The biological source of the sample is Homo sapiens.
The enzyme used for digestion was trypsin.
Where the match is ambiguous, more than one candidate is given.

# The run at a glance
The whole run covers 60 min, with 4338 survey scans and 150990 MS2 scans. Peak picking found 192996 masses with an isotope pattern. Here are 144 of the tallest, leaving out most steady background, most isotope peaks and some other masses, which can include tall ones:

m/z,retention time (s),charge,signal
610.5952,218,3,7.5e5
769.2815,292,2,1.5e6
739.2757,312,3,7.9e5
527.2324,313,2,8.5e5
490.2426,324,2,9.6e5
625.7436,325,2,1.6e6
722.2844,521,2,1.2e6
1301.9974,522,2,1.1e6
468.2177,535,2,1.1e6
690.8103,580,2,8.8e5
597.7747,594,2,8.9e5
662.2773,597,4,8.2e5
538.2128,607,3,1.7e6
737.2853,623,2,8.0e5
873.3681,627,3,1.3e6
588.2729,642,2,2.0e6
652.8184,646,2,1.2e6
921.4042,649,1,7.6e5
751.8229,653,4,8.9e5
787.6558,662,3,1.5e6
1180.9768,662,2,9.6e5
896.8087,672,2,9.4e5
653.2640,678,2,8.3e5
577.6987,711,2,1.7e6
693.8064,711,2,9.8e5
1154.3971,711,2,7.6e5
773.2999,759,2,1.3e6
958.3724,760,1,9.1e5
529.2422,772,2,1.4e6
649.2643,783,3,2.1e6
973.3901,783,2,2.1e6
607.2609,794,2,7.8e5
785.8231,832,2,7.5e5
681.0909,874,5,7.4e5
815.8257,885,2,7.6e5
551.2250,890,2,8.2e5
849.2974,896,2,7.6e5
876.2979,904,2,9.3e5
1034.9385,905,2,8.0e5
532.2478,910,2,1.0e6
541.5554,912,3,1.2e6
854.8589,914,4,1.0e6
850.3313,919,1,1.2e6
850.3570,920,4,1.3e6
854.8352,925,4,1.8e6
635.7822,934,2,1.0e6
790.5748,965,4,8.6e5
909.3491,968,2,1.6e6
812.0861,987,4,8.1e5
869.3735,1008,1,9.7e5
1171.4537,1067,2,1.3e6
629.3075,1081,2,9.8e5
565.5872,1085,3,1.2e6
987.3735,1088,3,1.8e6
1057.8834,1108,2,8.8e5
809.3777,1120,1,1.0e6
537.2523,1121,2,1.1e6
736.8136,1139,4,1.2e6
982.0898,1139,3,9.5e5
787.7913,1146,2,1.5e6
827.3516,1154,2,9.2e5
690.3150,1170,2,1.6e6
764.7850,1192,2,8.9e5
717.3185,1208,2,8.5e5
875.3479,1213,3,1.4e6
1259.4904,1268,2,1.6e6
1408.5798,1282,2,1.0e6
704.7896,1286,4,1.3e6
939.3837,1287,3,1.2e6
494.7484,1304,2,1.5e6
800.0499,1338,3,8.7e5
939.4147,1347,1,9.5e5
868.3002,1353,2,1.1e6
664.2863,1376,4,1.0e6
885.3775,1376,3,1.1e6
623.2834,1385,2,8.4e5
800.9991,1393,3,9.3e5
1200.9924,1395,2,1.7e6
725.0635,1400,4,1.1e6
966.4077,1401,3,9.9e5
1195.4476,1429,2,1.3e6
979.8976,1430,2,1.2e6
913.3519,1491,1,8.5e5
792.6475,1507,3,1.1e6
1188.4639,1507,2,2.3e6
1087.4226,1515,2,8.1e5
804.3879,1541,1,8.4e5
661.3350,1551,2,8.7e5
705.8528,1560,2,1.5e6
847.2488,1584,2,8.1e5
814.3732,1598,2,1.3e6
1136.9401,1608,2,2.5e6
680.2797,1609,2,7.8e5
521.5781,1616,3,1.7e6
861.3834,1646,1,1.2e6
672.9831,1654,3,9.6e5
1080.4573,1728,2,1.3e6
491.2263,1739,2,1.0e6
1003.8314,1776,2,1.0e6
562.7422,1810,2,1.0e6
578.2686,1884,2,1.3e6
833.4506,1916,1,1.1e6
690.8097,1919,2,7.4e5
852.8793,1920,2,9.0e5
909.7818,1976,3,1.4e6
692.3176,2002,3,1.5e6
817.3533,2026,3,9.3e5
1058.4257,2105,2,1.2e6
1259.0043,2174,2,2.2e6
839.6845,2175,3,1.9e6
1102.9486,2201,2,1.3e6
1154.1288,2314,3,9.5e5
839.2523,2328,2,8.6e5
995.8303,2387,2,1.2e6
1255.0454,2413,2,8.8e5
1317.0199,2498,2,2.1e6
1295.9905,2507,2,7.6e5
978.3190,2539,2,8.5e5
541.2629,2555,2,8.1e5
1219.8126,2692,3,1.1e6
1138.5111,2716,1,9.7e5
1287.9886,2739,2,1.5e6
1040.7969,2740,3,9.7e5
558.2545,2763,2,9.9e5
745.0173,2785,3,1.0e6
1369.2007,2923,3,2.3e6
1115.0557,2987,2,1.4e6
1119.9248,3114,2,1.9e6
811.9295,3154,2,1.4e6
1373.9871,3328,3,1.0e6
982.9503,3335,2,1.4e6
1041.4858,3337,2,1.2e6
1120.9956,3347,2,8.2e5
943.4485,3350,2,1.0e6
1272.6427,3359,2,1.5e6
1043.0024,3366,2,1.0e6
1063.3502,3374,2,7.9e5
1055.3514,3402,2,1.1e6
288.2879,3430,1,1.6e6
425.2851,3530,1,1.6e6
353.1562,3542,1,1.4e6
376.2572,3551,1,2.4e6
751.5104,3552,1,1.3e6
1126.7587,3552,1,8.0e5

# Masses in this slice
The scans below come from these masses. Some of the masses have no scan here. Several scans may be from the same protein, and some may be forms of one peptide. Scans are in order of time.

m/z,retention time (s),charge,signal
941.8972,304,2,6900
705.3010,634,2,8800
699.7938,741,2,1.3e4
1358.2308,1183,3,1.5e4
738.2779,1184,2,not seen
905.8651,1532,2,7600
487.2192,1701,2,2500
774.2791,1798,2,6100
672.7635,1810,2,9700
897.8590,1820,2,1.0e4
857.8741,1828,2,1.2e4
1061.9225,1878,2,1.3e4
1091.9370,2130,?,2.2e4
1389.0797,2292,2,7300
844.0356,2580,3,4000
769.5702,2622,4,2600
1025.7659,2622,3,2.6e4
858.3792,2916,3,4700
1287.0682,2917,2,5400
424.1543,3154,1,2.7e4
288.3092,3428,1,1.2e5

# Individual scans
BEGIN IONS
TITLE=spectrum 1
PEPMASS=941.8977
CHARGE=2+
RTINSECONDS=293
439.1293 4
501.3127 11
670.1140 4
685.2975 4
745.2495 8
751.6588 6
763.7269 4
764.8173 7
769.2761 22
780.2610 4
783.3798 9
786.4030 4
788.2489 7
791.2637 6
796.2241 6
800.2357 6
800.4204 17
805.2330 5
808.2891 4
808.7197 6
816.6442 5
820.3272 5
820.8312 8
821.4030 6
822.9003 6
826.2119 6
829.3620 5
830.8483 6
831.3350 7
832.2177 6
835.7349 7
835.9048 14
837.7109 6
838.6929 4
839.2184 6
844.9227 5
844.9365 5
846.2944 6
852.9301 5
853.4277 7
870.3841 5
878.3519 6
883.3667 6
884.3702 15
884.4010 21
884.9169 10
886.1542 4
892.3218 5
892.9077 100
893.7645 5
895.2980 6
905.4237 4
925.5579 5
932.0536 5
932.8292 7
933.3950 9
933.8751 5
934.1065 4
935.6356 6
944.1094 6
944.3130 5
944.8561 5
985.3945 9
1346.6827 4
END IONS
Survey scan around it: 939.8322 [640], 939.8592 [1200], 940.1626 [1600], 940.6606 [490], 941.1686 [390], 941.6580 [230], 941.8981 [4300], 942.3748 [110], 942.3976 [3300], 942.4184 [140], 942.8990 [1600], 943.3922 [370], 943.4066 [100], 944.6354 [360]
Peak identities: 439.1293 is b3; 501.3127 is y4; 800.4204 is y7; 820.3272 is b13++; 820.8312 is b13++ isotope; 829.3620 is b6; 884.4010 is y14++; 892.9077 is prec-H3PO4++; 933.3950 is prec-NH3++; 985.3945 is b8-H3PO4; 1346.6827 is y12-H3PO4
Best match: DRS(ph)PHRSS(ph)PSDTRPK - fair / DRS(ph)PHRS(ph)SPSDTRPK - speculative
From: PHD finger protein 6 (PHF6, Q8IWS0), if the peptide is right

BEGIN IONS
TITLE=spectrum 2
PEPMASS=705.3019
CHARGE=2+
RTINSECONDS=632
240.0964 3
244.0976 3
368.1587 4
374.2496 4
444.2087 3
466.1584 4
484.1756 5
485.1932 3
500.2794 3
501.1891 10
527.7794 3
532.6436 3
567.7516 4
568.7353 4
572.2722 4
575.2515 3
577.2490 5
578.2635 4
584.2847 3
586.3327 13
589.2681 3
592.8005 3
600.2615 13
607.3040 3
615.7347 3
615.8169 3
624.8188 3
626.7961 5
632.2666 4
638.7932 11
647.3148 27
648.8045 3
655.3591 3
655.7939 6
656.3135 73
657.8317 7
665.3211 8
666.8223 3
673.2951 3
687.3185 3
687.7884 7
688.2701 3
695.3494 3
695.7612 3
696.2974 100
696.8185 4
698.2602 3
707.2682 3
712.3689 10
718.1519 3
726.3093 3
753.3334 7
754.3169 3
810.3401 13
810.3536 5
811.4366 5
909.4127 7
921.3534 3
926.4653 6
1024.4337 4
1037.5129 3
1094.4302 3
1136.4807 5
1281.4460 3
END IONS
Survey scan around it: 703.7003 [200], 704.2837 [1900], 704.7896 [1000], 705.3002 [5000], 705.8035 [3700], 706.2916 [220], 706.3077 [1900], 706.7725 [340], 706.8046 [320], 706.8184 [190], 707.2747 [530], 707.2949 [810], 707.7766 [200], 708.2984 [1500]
Peak identities: 240.0964 is b2-H2O; 368.1587 is b3-H2O; 374.2496 is y3; 484.1756 is b4-NH3; 501.1891 is b4; 567.7516 is y10-H2O++; 586.3327 is y5; 600.2615 is b5; 632.2666 is y11-NH3++; 655.3591 is y6-H3PO4; 656.3135 is prec-H3PO4++; 696.2974 is prec-H2O++; 712.3689 is y7-H3PO4; 726.3093 is b7-H3PO4; 753.3334 is y6; 810.3536 is y7; 811.4366 is y8-H3PO4; 909.4127 is y8; 921.3534 is b8; 926.4653 is y9-H3PO4; 1024.4337 is y9
Best match: EQQDVGS(ph)PDKAR - firm
From: Serine/threonine-protein kinase WNK2 (WNK2, Q9Y3S1)

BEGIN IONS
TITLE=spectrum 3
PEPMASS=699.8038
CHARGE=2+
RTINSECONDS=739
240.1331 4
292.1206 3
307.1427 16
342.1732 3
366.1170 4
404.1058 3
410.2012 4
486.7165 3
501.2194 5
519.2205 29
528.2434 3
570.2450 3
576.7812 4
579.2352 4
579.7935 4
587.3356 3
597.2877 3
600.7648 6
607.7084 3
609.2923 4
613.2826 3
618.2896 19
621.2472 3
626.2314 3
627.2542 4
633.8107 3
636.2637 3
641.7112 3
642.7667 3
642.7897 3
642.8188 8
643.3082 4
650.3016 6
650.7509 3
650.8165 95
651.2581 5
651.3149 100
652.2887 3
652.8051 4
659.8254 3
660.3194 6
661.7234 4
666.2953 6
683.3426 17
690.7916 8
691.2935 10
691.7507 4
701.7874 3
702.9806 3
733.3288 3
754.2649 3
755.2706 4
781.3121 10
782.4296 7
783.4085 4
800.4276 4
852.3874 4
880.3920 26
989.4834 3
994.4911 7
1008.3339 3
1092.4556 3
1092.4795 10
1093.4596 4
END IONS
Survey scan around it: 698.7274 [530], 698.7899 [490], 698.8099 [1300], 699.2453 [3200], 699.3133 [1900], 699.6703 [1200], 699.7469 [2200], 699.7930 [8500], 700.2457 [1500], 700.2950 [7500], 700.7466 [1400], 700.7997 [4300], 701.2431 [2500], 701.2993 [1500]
Peak identities: 307.1427 is y2; 342.1732 is b6-H3PO4++; 501.2194 is y4-H2O; 519.2205 is y4; 618.2896 is y5; 627.2542 is y10-NH3++; 650.8165 is prec-H3PO4++; 651.3149 is prec-H3PO4++ isotope; 666.2953 is b5; 683.3426 is b6-H3PO4; 690.7916 is prec-H2O++; 691.2935 is prec-NH3++; 781.3121 is b6; 880.3920 is b7; 994.4911 is b9-H3PO4; 1092.4795 is b9
Best match: KRVS(ph)DDVPDC(cam)K - good
From: Integrator complex subunit 9 (INTS9, Q9NV88)

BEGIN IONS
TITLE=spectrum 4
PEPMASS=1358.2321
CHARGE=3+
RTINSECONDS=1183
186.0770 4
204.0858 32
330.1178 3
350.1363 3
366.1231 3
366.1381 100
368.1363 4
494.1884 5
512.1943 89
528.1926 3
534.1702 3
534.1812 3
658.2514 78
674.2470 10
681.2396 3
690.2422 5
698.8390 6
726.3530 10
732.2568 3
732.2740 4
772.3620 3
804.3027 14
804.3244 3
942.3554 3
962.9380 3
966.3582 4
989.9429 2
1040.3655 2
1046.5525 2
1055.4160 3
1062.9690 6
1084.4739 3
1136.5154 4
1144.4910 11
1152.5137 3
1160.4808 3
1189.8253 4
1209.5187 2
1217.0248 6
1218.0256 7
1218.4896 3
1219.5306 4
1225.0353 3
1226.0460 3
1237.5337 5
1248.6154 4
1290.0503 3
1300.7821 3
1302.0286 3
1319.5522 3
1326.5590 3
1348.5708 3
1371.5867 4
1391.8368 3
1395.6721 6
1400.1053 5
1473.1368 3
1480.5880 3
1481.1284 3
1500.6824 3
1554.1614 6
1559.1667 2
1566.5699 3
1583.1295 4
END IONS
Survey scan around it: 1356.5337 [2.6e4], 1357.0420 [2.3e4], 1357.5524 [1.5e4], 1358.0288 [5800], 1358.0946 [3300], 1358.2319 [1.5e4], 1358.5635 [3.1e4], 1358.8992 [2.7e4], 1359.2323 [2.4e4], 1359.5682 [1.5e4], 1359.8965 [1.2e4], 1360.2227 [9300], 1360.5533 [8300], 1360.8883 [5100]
Peak identities: -
Best match: unknown

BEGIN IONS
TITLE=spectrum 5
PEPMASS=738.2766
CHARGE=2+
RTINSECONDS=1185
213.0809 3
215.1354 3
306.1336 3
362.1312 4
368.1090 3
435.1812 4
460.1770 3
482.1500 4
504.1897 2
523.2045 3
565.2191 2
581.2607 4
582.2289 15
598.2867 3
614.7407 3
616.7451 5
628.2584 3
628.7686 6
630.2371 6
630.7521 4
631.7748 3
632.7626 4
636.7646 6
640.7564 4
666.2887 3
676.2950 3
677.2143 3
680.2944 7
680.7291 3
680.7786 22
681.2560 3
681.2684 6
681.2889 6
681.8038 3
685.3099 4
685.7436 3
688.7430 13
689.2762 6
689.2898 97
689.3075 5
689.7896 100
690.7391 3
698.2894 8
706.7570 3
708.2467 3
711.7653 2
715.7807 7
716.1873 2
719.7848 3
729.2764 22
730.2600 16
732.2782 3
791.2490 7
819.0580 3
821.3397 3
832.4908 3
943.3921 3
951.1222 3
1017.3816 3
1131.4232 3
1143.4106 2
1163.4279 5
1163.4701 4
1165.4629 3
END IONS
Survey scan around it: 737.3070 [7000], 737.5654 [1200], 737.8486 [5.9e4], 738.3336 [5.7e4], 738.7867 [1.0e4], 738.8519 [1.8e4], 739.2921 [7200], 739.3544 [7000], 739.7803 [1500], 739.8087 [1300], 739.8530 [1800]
Peak identities: -
Best match: no peptide assigned

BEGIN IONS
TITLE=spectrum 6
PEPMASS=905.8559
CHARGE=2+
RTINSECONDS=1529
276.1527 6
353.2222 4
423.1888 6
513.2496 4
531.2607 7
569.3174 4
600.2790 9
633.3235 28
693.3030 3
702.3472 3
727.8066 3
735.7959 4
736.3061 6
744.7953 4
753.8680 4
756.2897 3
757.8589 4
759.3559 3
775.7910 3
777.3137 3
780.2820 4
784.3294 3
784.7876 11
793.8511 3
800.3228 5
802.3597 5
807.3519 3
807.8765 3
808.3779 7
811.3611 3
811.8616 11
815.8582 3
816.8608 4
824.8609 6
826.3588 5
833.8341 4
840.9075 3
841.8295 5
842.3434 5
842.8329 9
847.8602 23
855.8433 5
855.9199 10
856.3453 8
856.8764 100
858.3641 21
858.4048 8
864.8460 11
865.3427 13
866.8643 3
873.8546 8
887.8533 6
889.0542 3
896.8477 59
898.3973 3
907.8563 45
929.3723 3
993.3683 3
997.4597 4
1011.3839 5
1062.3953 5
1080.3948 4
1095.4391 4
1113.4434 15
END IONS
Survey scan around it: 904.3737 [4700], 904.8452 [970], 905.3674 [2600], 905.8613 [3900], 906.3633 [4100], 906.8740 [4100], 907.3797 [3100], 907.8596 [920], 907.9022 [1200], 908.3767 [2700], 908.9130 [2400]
Peak identities: 276.1527 is y2; 353.2222 is b3-H2O; 423.1888 is y3; 513.2496 is b4-H2O; 531.2607 is b4; 600.2790 is b5-H3PO4; 633.3235 is y5; 702.3472 is y6-H3PO4; 735.7959 is y12-H3PO4++; 775.7910 is y12-H2O++; 784.7876 is y12++; 800.3228 is y6; 856.8764 is prec-H3PO4++; 873.8546 is prec-CH4SO++; 896.8477 is prec-H2O++; 929.3723 is y7; 993.3683 is b8-H2O; 1011.3839 is b8; 1080.3948 is b9-H3PO4; 1095.4391 is y9-H2O; 1113.4434 is y9
Best match: EIKC(cam)S(ph)PSES(ph)PLM(ox)EK - firm
From: Sodium-dependent phosphate transporter 1 (SLC20A1, Q8WUM9)

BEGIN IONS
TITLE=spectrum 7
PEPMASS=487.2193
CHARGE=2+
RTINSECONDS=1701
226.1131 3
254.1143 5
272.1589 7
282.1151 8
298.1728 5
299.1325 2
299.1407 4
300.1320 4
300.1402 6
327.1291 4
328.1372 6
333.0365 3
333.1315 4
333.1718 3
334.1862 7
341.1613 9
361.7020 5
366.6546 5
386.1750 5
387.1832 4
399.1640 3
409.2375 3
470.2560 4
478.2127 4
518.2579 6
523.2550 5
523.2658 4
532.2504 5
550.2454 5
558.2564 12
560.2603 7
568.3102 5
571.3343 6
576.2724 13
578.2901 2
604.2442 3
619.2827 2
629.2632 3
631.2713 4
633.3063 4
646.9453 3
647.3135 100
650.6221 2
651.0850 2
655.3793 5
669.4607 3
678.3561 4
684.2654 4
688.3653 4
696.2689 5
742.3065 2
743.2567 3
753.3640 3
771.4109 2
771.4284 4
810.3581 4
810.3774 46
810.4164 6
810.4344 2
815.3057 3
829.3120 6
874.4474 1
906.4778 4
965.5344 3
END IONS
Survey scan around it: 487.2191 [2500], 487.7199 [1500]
Peak identities: 299.1407 is a2; 327.1291 is b2; 333.1718 is y3; 478.2127 is prec-H2O++; 558.2564 is y5-H2O; 576.2724 is y5; 647.3135 is y6; 810.3774 is y7
Best match: YYAGWADK - tentative
From: Aldehyde dehydrogenase, mitochondrial (ALDH2, P05091) (or a close relative), if the peptide is right

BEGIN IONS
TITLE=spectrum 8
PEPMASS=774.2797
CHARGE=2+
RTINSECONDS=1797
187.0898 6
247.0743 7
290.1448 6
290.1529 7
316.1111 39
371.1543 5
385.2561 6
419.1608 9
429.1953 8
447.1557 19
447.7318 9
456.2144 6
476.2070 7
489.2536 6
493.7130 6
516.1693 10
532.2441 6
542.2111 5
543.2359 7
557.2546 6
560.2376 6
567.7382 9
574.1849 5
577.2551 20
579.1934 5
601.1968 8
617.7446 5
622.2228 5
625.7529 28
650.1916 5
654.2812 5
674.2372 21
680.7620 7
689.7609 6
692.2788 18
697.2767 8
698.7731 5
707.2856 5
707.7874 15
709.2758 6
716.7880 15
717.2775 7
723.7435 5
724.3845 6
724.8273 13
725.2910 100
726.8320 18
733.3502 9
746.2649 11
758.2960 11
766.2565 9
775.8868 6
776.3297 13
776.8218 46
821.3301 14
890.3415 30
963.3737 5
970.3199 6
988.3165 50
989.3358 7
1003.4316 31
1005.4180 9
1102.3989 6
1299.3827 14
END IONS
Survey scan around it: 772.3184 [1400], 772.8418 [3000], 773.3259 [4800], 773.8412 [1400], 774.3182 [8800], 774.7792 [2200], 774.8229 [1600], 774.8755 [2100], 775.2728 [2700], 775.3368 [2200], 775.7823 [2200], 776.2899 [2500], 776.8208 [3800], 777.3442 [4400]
Peak identities: 247.0743 is DM internal; 290.1448 is y2; 316.1111 is b3; 447.1557 is b4; 476.2070 is y4; 532.2441 is a5; 542.2111 is y9-H2O++; 560.2376 is b5; 567.7382 is y10-H3PO4++; 577.2551 is y5; 674.2372 is y11++; 689.7609 is y12-H3PO4++; 692.2788 is y6; 725.2910 is prec-H3PO4++; 758.2960 is b7-H3PO4; 821.3301 is y7; 890.3415 is y8-H3PO4; 970.3199 is y8-H2O; 988.3165 is y8; 1003.4316 is y9-H3PO4
Best match: AEDMLS(ph)EDTDADR - firm
From: Serine/threonine-protein kinase WNK2 (WNK2, Q9Y3S1)

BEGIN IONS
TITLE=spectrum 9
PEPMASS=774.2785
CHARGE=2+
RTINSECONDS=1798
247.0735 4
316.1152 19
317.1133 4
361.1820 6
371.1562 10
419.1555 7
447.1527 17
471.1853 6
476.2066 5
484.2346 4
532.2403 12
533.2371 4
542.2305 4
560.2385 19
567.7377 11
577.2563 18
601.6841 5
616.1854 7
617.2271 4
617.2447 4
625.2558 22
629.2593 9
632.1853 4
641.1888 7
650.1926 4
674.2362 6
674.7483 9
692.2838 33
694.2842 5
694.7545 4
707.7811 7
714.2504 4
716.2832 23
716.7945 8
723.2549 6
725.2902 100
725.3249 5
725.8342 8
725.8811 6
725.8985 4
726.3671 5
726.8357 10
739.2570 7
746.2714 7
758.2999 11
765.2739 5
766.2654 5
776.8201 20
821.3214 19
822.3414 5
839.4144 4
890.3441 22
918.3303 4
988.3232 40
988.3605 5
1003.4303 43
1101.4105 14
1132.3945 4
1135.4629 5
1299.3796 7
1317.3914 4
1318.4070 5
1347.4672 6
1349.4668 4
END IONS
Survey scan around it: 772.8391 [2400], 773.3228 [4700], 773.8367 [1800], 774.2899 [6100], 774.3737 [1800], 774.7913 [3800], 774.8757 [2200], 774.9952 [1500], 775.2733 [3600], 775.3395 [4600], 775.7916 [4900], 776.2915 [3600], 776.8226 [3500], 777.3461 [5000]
Same precursor as scan 8 and at about the same time. Shared peaks include scan 8's b4, b5, y4, y5, y6, y7, y8 and y11++.
Peak identities: 247.0735 is DM internal; 316.1152 is b3; 361.1820 is y3; 419.1555 is a4; 447.1527 is b4; 476.2066 is y4; 532.2403 is a5; 542.2305 is b5-H2O; 560.2385 is b5; 567.7377 is y10-H3PO4++; 577.2563 is y5; 625.2558 is y11-H3PO4++; 629.2593 is b6-H3PO4; 674.2362 is y11++; 692.2838 is y6; 725.2902 is prec-H3PO4++; 758.2999 is b7-H3PO4; 765.2739 is prec-H2O++; 821.3214 is y7; 890.3441 is y8-H3PO4; 988.3232 is y8; 1003.4303 is y9-H3PO4; 1101.4105 is y9; 1347.4672 is y11
Best match: AEDMLS(ph)EDTDADR - firm
From: Serine/threonine-protein kinase WNK2 (WNK2, Q9Y3S1)

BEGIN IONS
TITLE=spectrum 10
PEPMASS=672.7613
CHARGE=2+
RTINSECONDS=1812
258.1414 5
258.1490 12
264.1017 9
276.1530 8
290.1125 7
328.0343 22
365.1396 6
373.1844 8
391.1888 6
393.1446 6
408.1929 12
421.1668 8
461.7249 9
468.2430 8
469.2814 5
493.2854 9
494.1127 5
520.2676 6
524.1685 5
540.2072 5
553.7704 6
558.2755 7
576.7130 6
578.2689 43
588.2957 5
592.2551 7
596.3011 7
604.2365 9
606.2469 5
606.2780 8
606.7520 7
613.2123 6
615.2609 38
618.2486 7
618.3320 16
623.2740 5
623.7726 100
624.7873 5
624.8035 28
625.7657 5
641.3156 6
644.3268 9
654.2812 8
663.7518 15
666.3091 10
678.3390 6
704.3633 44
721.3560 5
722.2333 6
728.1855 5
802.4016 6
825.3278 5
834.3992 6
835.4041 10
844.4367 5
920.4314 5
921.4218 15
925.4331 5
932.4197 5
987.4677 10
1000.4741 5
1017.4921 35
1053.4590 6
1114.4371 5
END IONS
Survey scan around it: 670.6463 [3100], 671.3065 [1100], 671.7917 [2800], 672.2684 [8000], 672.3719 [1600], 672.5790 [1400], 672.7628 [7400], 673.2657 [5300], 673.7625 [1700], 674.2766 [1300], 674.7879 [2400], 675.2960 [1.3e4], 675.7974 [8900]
Peak identities: 258.1414 is y2-H2O; 276.1530 is y2; 328.0343 is b2; 408.1929 is y7-H2O++; 494.1127 is b4-H2O; 520.2676 is y4; 623.7726 is prec-H3PO4++; 663.7518 is prec-H2O++; 704.3633 is y6; 728.1855 is b6; 920.4314 is y8; 1000.4741 is y9-NH3; 1017.4921 is y9
Best match: C(cam)S(ph)PSESPLMEK - firm
From: Sodium-dependent phosphate transporter 1 (SLC20A1, Q8WUM9)

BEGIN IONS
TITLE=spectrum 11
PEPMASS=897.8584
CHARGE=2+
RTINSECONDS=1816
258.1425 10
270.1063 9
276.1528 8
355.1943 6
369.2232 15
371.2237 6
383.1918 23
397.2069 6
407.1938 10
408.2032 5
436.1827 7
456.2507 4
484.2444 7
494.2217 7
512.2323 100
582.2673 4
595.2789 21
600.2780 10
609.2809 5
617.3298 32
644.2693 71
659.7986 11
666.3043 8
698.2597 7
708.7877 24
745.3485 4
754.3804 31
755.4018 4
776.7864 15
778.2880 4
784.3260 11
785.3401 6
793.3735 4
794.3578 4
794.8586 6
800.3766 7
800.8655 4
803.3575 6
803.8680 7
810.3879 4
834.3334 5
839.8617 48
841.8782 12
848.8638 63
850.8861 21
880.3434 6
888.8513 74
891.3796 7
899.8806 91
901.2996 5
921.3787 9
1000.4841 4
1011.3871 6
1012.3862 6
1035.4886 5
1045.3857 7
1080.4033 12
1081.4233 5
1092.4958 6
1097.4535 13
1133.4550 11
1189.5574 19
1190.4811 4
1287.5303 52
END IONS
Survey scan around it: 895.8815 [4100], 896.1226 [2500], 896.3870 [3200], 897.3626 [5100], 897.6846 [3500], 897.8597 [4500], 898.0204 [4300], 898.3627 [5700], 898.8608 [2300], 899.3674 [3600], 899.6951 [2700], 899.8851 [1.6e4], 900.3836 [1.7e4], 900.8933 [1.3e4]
Against scan 6, the neutral mass is about 16.00 Da lighter. The peaks in common include that scan's b8 and y2. Moved by the same mass, divided by the ion's charge: that scan's y3 to 407.1938, y5 to 617.3298, y6 to 784.3260, y9 to 1097.4535, y12++ to 776.7864.
Peak identities: 258.1425 is y2-H2O; 276.1528 is y2; 371.2237 is b3; 407.1938 is y3; 408.2032 is y7-H3PO4++; 600.2780 is b5-H3PO4; 617.3298 is y5; 698.2597 is b5; 776.7864 is y12++; 778.2880 is b6-NH3; 784.3260 is y6; 848.8638 is prec-H3PO4++; 888.8513 is prec-H2O++; 1011.3871 is b8; 1012.3862 is b8 isotope; 1080.4033 is b9-H3PO4; 1097.4535 is y9
Best match: EIKC(cam)S(ph)PSES(ph)PLMEK - firm
From: Sodium-dependent phosphate transporter 1 (SLC20A1, Q8WUM9)

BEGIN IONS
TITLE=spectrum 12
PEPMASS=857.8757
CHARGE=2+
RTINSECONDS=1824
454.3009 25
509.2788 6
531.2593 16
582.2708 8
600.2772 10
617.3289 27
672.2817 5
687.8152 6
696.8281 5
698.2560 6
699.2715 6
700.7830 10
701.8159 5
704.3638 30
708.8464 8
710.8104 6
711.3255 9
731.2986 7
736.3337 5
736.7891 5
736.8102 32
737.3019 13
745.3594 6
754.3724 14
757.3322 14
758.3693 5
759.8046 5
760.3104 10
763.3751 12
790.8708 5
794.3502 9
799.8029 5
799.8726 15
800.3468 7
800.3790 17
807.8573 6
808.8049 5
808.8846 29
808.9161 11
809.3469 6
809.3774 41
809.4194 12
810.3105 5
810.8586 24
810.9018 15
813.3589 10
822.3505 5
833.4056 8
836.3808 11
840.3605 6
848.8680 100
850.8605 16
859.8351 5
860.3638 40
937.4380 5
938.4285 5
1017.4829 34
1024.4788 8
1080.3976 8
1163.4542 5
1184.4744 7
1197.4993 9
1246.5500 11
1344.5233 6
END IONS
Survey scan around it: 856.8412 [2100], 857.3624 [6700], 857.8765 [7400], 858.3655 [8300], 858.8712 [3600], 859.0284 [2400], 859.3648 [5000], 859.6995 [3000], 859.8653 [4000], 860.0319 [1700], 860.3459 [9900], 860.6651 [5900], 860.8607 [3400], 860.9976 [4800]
Against scan 11, the neutral mass is about 79.97 Da lighter. Shared peaks include scan 11's b5 and y5. Moved by the same mass, divided by the ion's charge: that scan's y6 to 704.3638, y9 to 1017.4829, y12++ to 736.8102.
Peak identities: 531.2593 is b4; 600.2772 is b5-H3PO4; 617.3289 is y5; 687.8152 is y12-H3PO4++; 698.2560 is b5; 704.3638 is y6; 736.8102 is y12++; 808.8846 is prec-H3PO4++; 833.4056 is y7; 848.8680 is prec-H2O++; 1017.4829 is y9; 1080.3976 is b9-H2O; 1246.5500 is y11-H3PO4; 1344.5233 is y11
Best match: EIKC(cam)S(ph)PSESPLMEK - firm
From: Sodium-dependent phosphate transporter 1 (SLC20A1, Q8WUM9)

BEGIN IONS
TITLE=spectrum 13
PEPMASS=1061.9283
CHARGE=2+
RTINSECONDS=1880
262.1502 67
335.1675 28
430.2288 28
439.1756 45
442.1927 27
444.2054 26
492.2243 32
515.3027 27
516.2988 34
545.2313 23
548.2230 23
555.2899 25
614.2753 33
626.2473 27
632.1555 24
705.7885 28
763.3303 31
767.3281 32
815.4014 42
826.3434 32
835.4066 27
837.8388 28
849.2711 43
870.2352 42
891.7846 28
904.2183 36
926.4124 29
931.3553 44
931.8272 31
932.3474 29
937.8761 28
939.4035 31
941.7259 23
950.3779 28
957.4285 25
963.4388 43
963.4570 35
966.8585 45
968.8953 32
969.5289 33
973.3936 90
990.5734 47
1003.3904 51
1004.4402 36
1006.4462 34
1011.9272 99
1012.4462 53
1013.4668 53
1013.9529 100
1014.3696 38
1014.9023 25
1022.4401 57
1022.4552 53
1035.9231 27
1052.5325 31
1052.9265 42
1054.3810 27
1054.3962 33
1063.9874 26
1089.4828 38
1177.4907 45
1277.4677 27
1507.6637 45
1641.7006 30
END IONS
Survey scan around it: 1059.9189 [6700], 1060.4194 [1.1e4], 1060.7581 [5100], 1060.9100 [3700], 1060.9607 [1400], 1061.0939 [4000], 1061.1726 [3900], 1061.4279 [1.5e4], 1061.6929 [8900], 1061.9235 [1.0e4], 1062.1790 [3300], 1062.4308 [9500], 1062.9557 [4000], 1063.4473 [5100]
Peak identities: 262.1502 is y2; 931.3553 is b7; 1052.9265 is prec-H2O++; 1507.6637 is y13
Best match: RYS(ph)EPSMPSSQEC(cam)LESR - speculative / RYSEPS(ph)MPSSQEC(cam)LESR - speculative / RY(ph)SEPSMPSSQEC(cam)LESR - speculative / RYSEPSMPS(ph)SQEC(cam)LESR - speculative
From: T-cell activation Rho GTPase-activating protein (TAGAP, Q8N103), if the peptide is right

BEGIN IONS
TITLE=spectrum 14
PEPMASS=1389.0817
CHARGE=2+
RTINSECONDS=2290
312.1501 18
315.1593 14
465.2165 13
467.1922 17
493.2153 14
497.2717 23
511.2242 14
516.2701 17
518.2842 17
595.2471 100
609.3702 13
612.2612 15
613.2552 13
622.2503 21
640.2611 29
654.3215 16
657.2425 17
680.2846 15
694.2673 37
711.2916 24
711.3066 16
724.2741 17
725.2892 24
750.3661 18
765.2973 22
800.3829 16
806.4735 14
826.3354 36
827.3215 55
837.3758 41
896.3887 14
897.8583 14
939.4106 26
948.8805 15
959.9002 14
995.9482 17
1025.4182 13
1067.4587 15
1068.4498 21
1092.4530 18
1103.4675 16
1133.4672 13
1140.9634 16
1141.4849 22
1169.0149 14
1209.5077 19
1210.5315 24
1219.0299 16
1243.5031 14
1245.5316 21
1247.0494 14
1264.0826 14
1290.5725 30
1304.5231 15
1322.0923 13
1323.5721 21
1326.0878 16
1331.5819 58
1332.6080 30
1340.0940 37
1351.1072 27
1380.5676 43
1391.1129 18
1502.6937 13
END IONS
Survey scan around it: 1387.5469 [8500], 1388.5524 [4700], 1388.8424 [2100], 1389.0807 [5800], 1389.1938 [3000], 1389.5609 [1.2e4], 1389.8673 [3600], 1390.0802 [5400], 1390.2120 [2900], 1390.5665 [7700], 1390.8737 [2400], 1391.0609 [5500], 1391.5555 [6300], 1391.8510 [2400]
Peak identities: 493.2153 is b5-H2O; 497.2717 is y5-H3PO4; 511.2242 is b5; 595.2471 is y5; 622.2503 is b6-H2O; 640.2611 is b6; 694.2673 is b7-NH3; 711.3066 is b7; 826.3354 is b8; 837.3758 is y7; 897.8583 is b16-NH3++; 939.4106 is b9; 1025.4182 is y17-NH3++; 1068.4498 is b10; 1103.4675 is y9; 1340.0940 is prec-H3PO4++; 1380.5676 is prec-NH3++
Best match: TAHNSEADLEESFNEHELEPSS(ph)PK - tentative / TAHNSEADLEESFNEHELEPS(ph)SPK - speculative
From: PHD finger protein 6 (PHF6, Q8IWS0)

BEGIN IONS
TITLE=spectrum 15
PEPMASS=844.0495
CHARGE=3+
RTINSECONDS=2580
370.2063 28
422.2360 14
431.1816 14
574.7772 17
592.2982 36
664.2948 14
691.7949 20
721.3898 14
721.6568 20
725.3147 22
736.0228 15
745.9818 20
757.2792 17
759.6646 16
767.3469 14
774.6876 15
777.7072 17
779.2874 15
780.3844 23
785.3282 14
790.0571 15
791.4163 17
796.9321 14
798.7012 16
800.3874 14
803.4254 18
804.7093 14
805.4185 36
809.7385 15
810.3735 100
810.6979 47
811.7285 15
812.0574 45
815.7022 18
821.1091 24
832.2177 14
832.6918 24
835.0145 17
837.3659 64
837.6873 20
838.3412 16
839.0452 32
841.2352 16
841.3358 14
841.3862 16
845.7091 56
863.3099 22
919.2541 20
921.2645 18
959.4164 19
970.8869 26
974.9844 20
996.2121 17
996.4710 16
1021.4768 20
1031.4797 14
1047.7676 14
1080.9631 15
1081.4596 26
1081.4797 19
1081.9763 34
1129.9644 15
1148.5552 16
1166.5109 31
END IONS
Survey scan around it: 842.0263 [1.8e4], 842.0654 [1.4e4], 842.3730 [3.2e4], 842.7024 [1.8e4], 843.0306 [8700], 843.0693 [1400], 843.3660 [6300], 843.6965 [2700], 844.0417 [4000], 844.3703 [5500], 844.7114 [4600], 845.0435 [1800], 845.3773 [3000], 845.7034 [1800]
Peak identities: 370.2063 is b4; 422.2360 is y3; 574.7772 is y10++; 691.7949 is b12++; 767.3469 is y6; 785.3282 is y13-NH3++; 1080.9631 is y18++; 1081.4596 is y18++ isotope; 1148.5552 is y10; 1166.5109 is y20++
Best match: VVGNPFDSKT(ph)EQGPQVDETQFK - speculative / VVGNPFDS(ph)KTEQGPQVDETQFK - speculative
From: Aldehyde dehydrogenase, mitochondrial (ALDH2, P05091), if the peptide is right

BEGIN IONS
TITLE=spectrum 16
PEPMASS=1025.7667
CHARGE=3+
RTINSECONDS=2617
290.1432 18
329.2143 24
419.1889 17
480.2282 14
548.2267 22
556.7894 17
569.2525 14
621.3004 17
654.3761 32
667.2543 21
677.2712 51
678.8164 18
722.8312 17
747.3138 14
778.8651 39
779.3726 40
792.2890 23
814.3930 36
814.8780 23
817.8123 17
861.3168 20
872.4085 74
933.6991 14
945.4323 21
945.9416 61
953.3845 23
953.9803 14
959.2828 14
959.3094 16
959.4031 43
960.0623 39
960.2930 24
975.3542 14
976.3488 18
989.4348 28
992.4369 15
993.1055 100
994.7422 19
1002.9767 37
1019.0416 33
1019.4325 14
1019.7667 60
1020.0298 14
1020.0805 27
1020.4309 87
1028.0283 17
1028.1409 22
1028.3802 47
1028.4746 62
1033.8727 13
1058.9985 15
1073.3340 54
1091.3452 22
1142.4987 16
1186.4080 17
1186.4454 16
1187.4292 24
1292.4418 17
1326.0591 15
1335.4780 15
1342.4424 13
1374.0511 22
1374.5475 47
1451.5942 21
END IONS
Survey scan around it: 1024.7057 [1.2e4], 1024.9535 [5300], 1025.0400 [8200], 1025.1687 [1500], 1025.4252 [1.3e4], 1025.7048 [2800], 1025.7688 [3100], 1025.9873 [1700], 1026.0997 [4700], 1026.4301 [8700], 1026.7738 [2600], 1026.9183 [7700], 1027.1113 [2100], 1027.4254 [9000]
Peak identities: 290.1432 is y2; 329.2143 is b3; 419.1889 is y3; 548.2267 is y4; 621.3004 is b11++; 654.3761 is b6; 667.2543 is y10++; 677.2712 is y5; 678.8164 is b12++; 778.8651 is b14++; 779.3726 is b14++ isotope; 792.2890 is y6; 814.3930 is b15++; 861.3168 is y7-H3PO4; 945.4323 is b17++; 959.3094 is y7; 975.3542 is y16++; 993.1055 is prec-H3PO4+++; 1019.7667 is prec-H2O+++; 1020.0805 is prec-NH3+++; 1058.9985 is b19++; 1073.3340 is y8; 1142.4987 is b20++; 1186.4080 is y9; 1374.0511 is y23++; 1374.5475 is y23++ isotope
Best match: TVKPVENKDDDDSIADFLNS(ph)DEEEDR - firm
From: Zinc finger HIT domain-containing protein 3 (ZNHIT3, Q15649)

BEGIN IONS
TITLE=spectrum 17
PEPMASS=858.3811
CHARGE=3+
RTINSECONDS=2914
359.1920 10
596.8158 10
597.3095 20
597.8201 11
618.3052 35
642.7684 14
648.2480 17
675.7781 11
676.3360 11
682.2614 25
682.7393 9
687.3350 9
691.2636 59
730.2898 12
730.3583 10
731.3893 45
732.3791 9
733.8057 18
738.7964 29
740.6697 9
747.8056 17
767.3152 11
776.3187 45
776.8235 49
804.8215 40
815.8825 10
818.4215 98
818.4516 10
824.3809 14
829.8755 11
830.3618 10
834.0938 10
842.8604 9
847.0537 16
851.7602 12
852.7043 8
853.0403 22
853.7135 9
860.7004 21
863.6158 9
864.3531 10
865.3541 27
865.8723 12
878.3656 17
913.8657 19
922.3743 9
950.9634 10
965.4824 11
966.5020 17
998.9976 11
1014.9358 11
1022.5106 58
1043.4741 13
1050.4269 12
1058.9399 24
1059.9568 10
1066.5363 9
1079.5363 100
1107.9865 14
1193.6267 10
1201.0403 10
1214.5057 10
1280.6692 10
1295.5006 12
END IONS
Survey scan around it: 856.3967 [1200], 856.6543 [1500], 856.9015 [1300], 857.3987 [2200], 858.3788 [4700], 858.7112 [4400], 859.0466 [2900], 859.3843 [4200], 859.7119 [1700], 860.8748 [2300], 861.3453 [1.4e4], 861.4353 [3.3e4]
Peak identities: 359.1920 is b4; 596.8158 is y11++; 618.3052 is y5; 682.2614 is b13-H2O++; 691.2636 is b13++; 731.3893 is y6; 738.7964 is b14-H2O++; 747.8056 is b14++; 767.3152 is b15-H2O++; 776.3187 is b15++; 776.8235 is b15++ isotope; 804.8215 is b16++; 818.4215 is y7; 852.7043 is prec-NH3+++; 853.0403 is prec-NH3+++ isotope; 878.3656 is b17++; 965.4824 is y8; 1014.9358 is y18++; 1022.5106 is y9; 1079.5363 is y10; 1107.9865 is y20++
Best match: SSALVSS(ph)HSDNESLGGFSIEDVQK - speculative / SSALVS(ph)SHSDNESLGGFSIEDVQK - speculative / SSALVSSHS(ph)DNESLGGFSIEDVQK - speculative / SSALVSSHSDNES(ph)LGGFSIEDVQK - speculative
From: PHD finger protein 6 (PHF6, Q8IWS0)

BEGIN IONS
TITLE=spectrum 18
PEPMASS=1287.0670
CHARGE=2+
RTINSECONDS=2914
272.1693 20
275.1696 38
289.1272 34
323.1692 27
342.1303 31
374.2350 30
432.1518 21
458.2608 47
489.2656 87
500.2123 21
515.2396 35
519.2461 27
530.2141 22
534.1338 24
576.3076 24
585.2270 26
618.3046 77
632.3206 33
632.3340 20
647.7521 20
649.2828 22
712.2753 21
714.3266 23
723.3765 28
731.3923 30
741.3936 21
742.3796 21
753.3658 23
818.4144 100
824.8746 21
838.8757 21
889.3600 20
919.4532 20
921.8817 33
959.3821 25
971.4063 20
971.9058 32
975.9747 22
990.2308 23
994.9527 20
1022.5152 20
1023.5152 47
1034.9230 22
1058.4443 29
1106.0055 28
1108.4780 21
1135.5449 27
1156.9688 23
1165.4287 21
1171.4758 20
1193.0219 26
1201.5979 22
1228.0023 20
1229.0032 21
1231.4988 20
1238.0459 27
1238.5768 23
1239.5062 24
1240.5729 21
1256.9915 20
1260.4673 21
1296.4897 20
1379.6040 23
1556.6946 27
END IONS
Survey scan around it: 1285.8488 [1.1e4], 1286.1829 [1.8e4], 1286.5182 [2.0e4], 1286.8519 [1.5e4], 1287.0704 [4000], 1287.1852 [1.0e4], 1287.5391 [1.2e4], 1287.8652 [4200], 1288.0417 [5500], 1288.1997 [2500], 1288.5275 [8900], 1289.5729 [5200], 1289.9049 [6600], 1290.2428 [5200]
Peak identities: 275.1696 is y2; 374.2350 is y3; 458.2608 is b5; 489.2656 is y4; 534.1338 is HS(ph)DN internal; 618.3046 is y5; 632.3206 is b7; 647.7521 is b12++; 731.3923 is y6; 753.3658 is y14-NH3++; 818.4144 is y7; 921.8817 is b18++; 971.4063 is y17++; 971.9058 is y17++ isotope; 1022.5152 is y9; 1058.4443 is y19++
Best match: SSALVSSHS(ph)DNESLGGFSIEDVQK - tentative / SSALVSSHSDNES(ph)LGGFSIEDVQK - speculative
From: PHD finger protein 6 (PHF6, Q8IWS0), if the peptide is right

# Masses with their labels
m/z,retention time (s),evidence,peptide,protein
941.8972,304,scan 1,DRS(ph)PHRSS(ph)PSDTRPK (uncertain),"PHF6, if the peptide is right"
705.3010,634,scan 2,EQQDVGS(ph)PDKAR,WNK2
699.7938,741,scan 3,KRVS(ph)DDVPDC(cam)K,INTS9
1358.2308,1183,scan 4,unassigned,-
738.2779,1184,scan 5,unassigned,-
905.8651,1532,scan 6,EIKC(cam)S(ph)PSES(ph)PLM(ox)EK,SLC20A1
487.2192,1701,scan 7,YYAGWADK (only a guess),"ALDH2 (or a close relative), if the peptide is right"
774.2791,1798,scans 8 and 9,AEDMLS(ph)EDTDADR,WNK2
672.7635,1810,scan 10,C(cam)S(ph)PSESPLMEK,SLC20A1
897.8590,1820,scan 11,EIKC(cam)S(ph)PSES(ph)PLMEK,SLC20A1
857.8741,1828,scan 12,EIKC(cam)S(ph)PSESPLMEK,SLC20A1
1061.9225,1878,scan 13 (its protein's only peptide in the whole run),RYS(ph)EPSMPSSQEC(cam)LESR (only a guess),"TAGAP, if the peptide is right (rests on one peptide)"
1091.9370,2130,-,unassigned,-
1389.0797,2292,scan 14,TAHNSEADLEESFNEHELEPSS(ph)PK (site uncertain),PHF6
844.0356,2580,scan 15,VVGNPFDSKT(ph)EQGPQVDETQFK (only a guess),"ALDH2, if the peptide is right"
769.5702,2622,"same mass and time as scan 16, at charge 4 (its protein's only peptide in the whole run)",TVKPVENKDDDDSIADFLNS(ph)DEEEDR,ZNHIT3 (rests on one peptide)
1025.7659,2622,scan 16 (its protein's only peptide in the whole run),TVKPVENKDDDDSIADFLNS(ph)DEEEDR,ZNHIT3 (rests on one peptide)
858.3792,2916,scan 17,SSALVSS(ph)HSDNESLGGFSIEDVQK (site uncertain),PHF6
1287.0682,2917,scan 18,SSALVSSHS(ph)DNESLGGFSIEDVQK (uncertain),"PHF6, if the peptide is right"
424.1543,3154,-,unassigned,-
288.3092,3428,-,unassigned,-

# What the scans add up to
- Scans 2, 8 and 9: 2 peptides of Serine/threonine-protein kinase WNK2 (WNK2, Q9Y3S1). These scans cover residues 554-565 and 1257-1269 of its 2297 residues.
- Scans 6, 10, 11 and 12: 2 peptides of Sodium-dependent phosphate transporter 1 (SLC20A1, Q8WUM9). These scans cover residues 261-274 of its 679 residues.
- Scans 14 and 17: 2 peptides of PHD finger protein 6 (PHF6, Q8IWS0). These scans cover residues 49-72 and 134-157 of its 365 residues. Scans 1 and 18 may belong here too.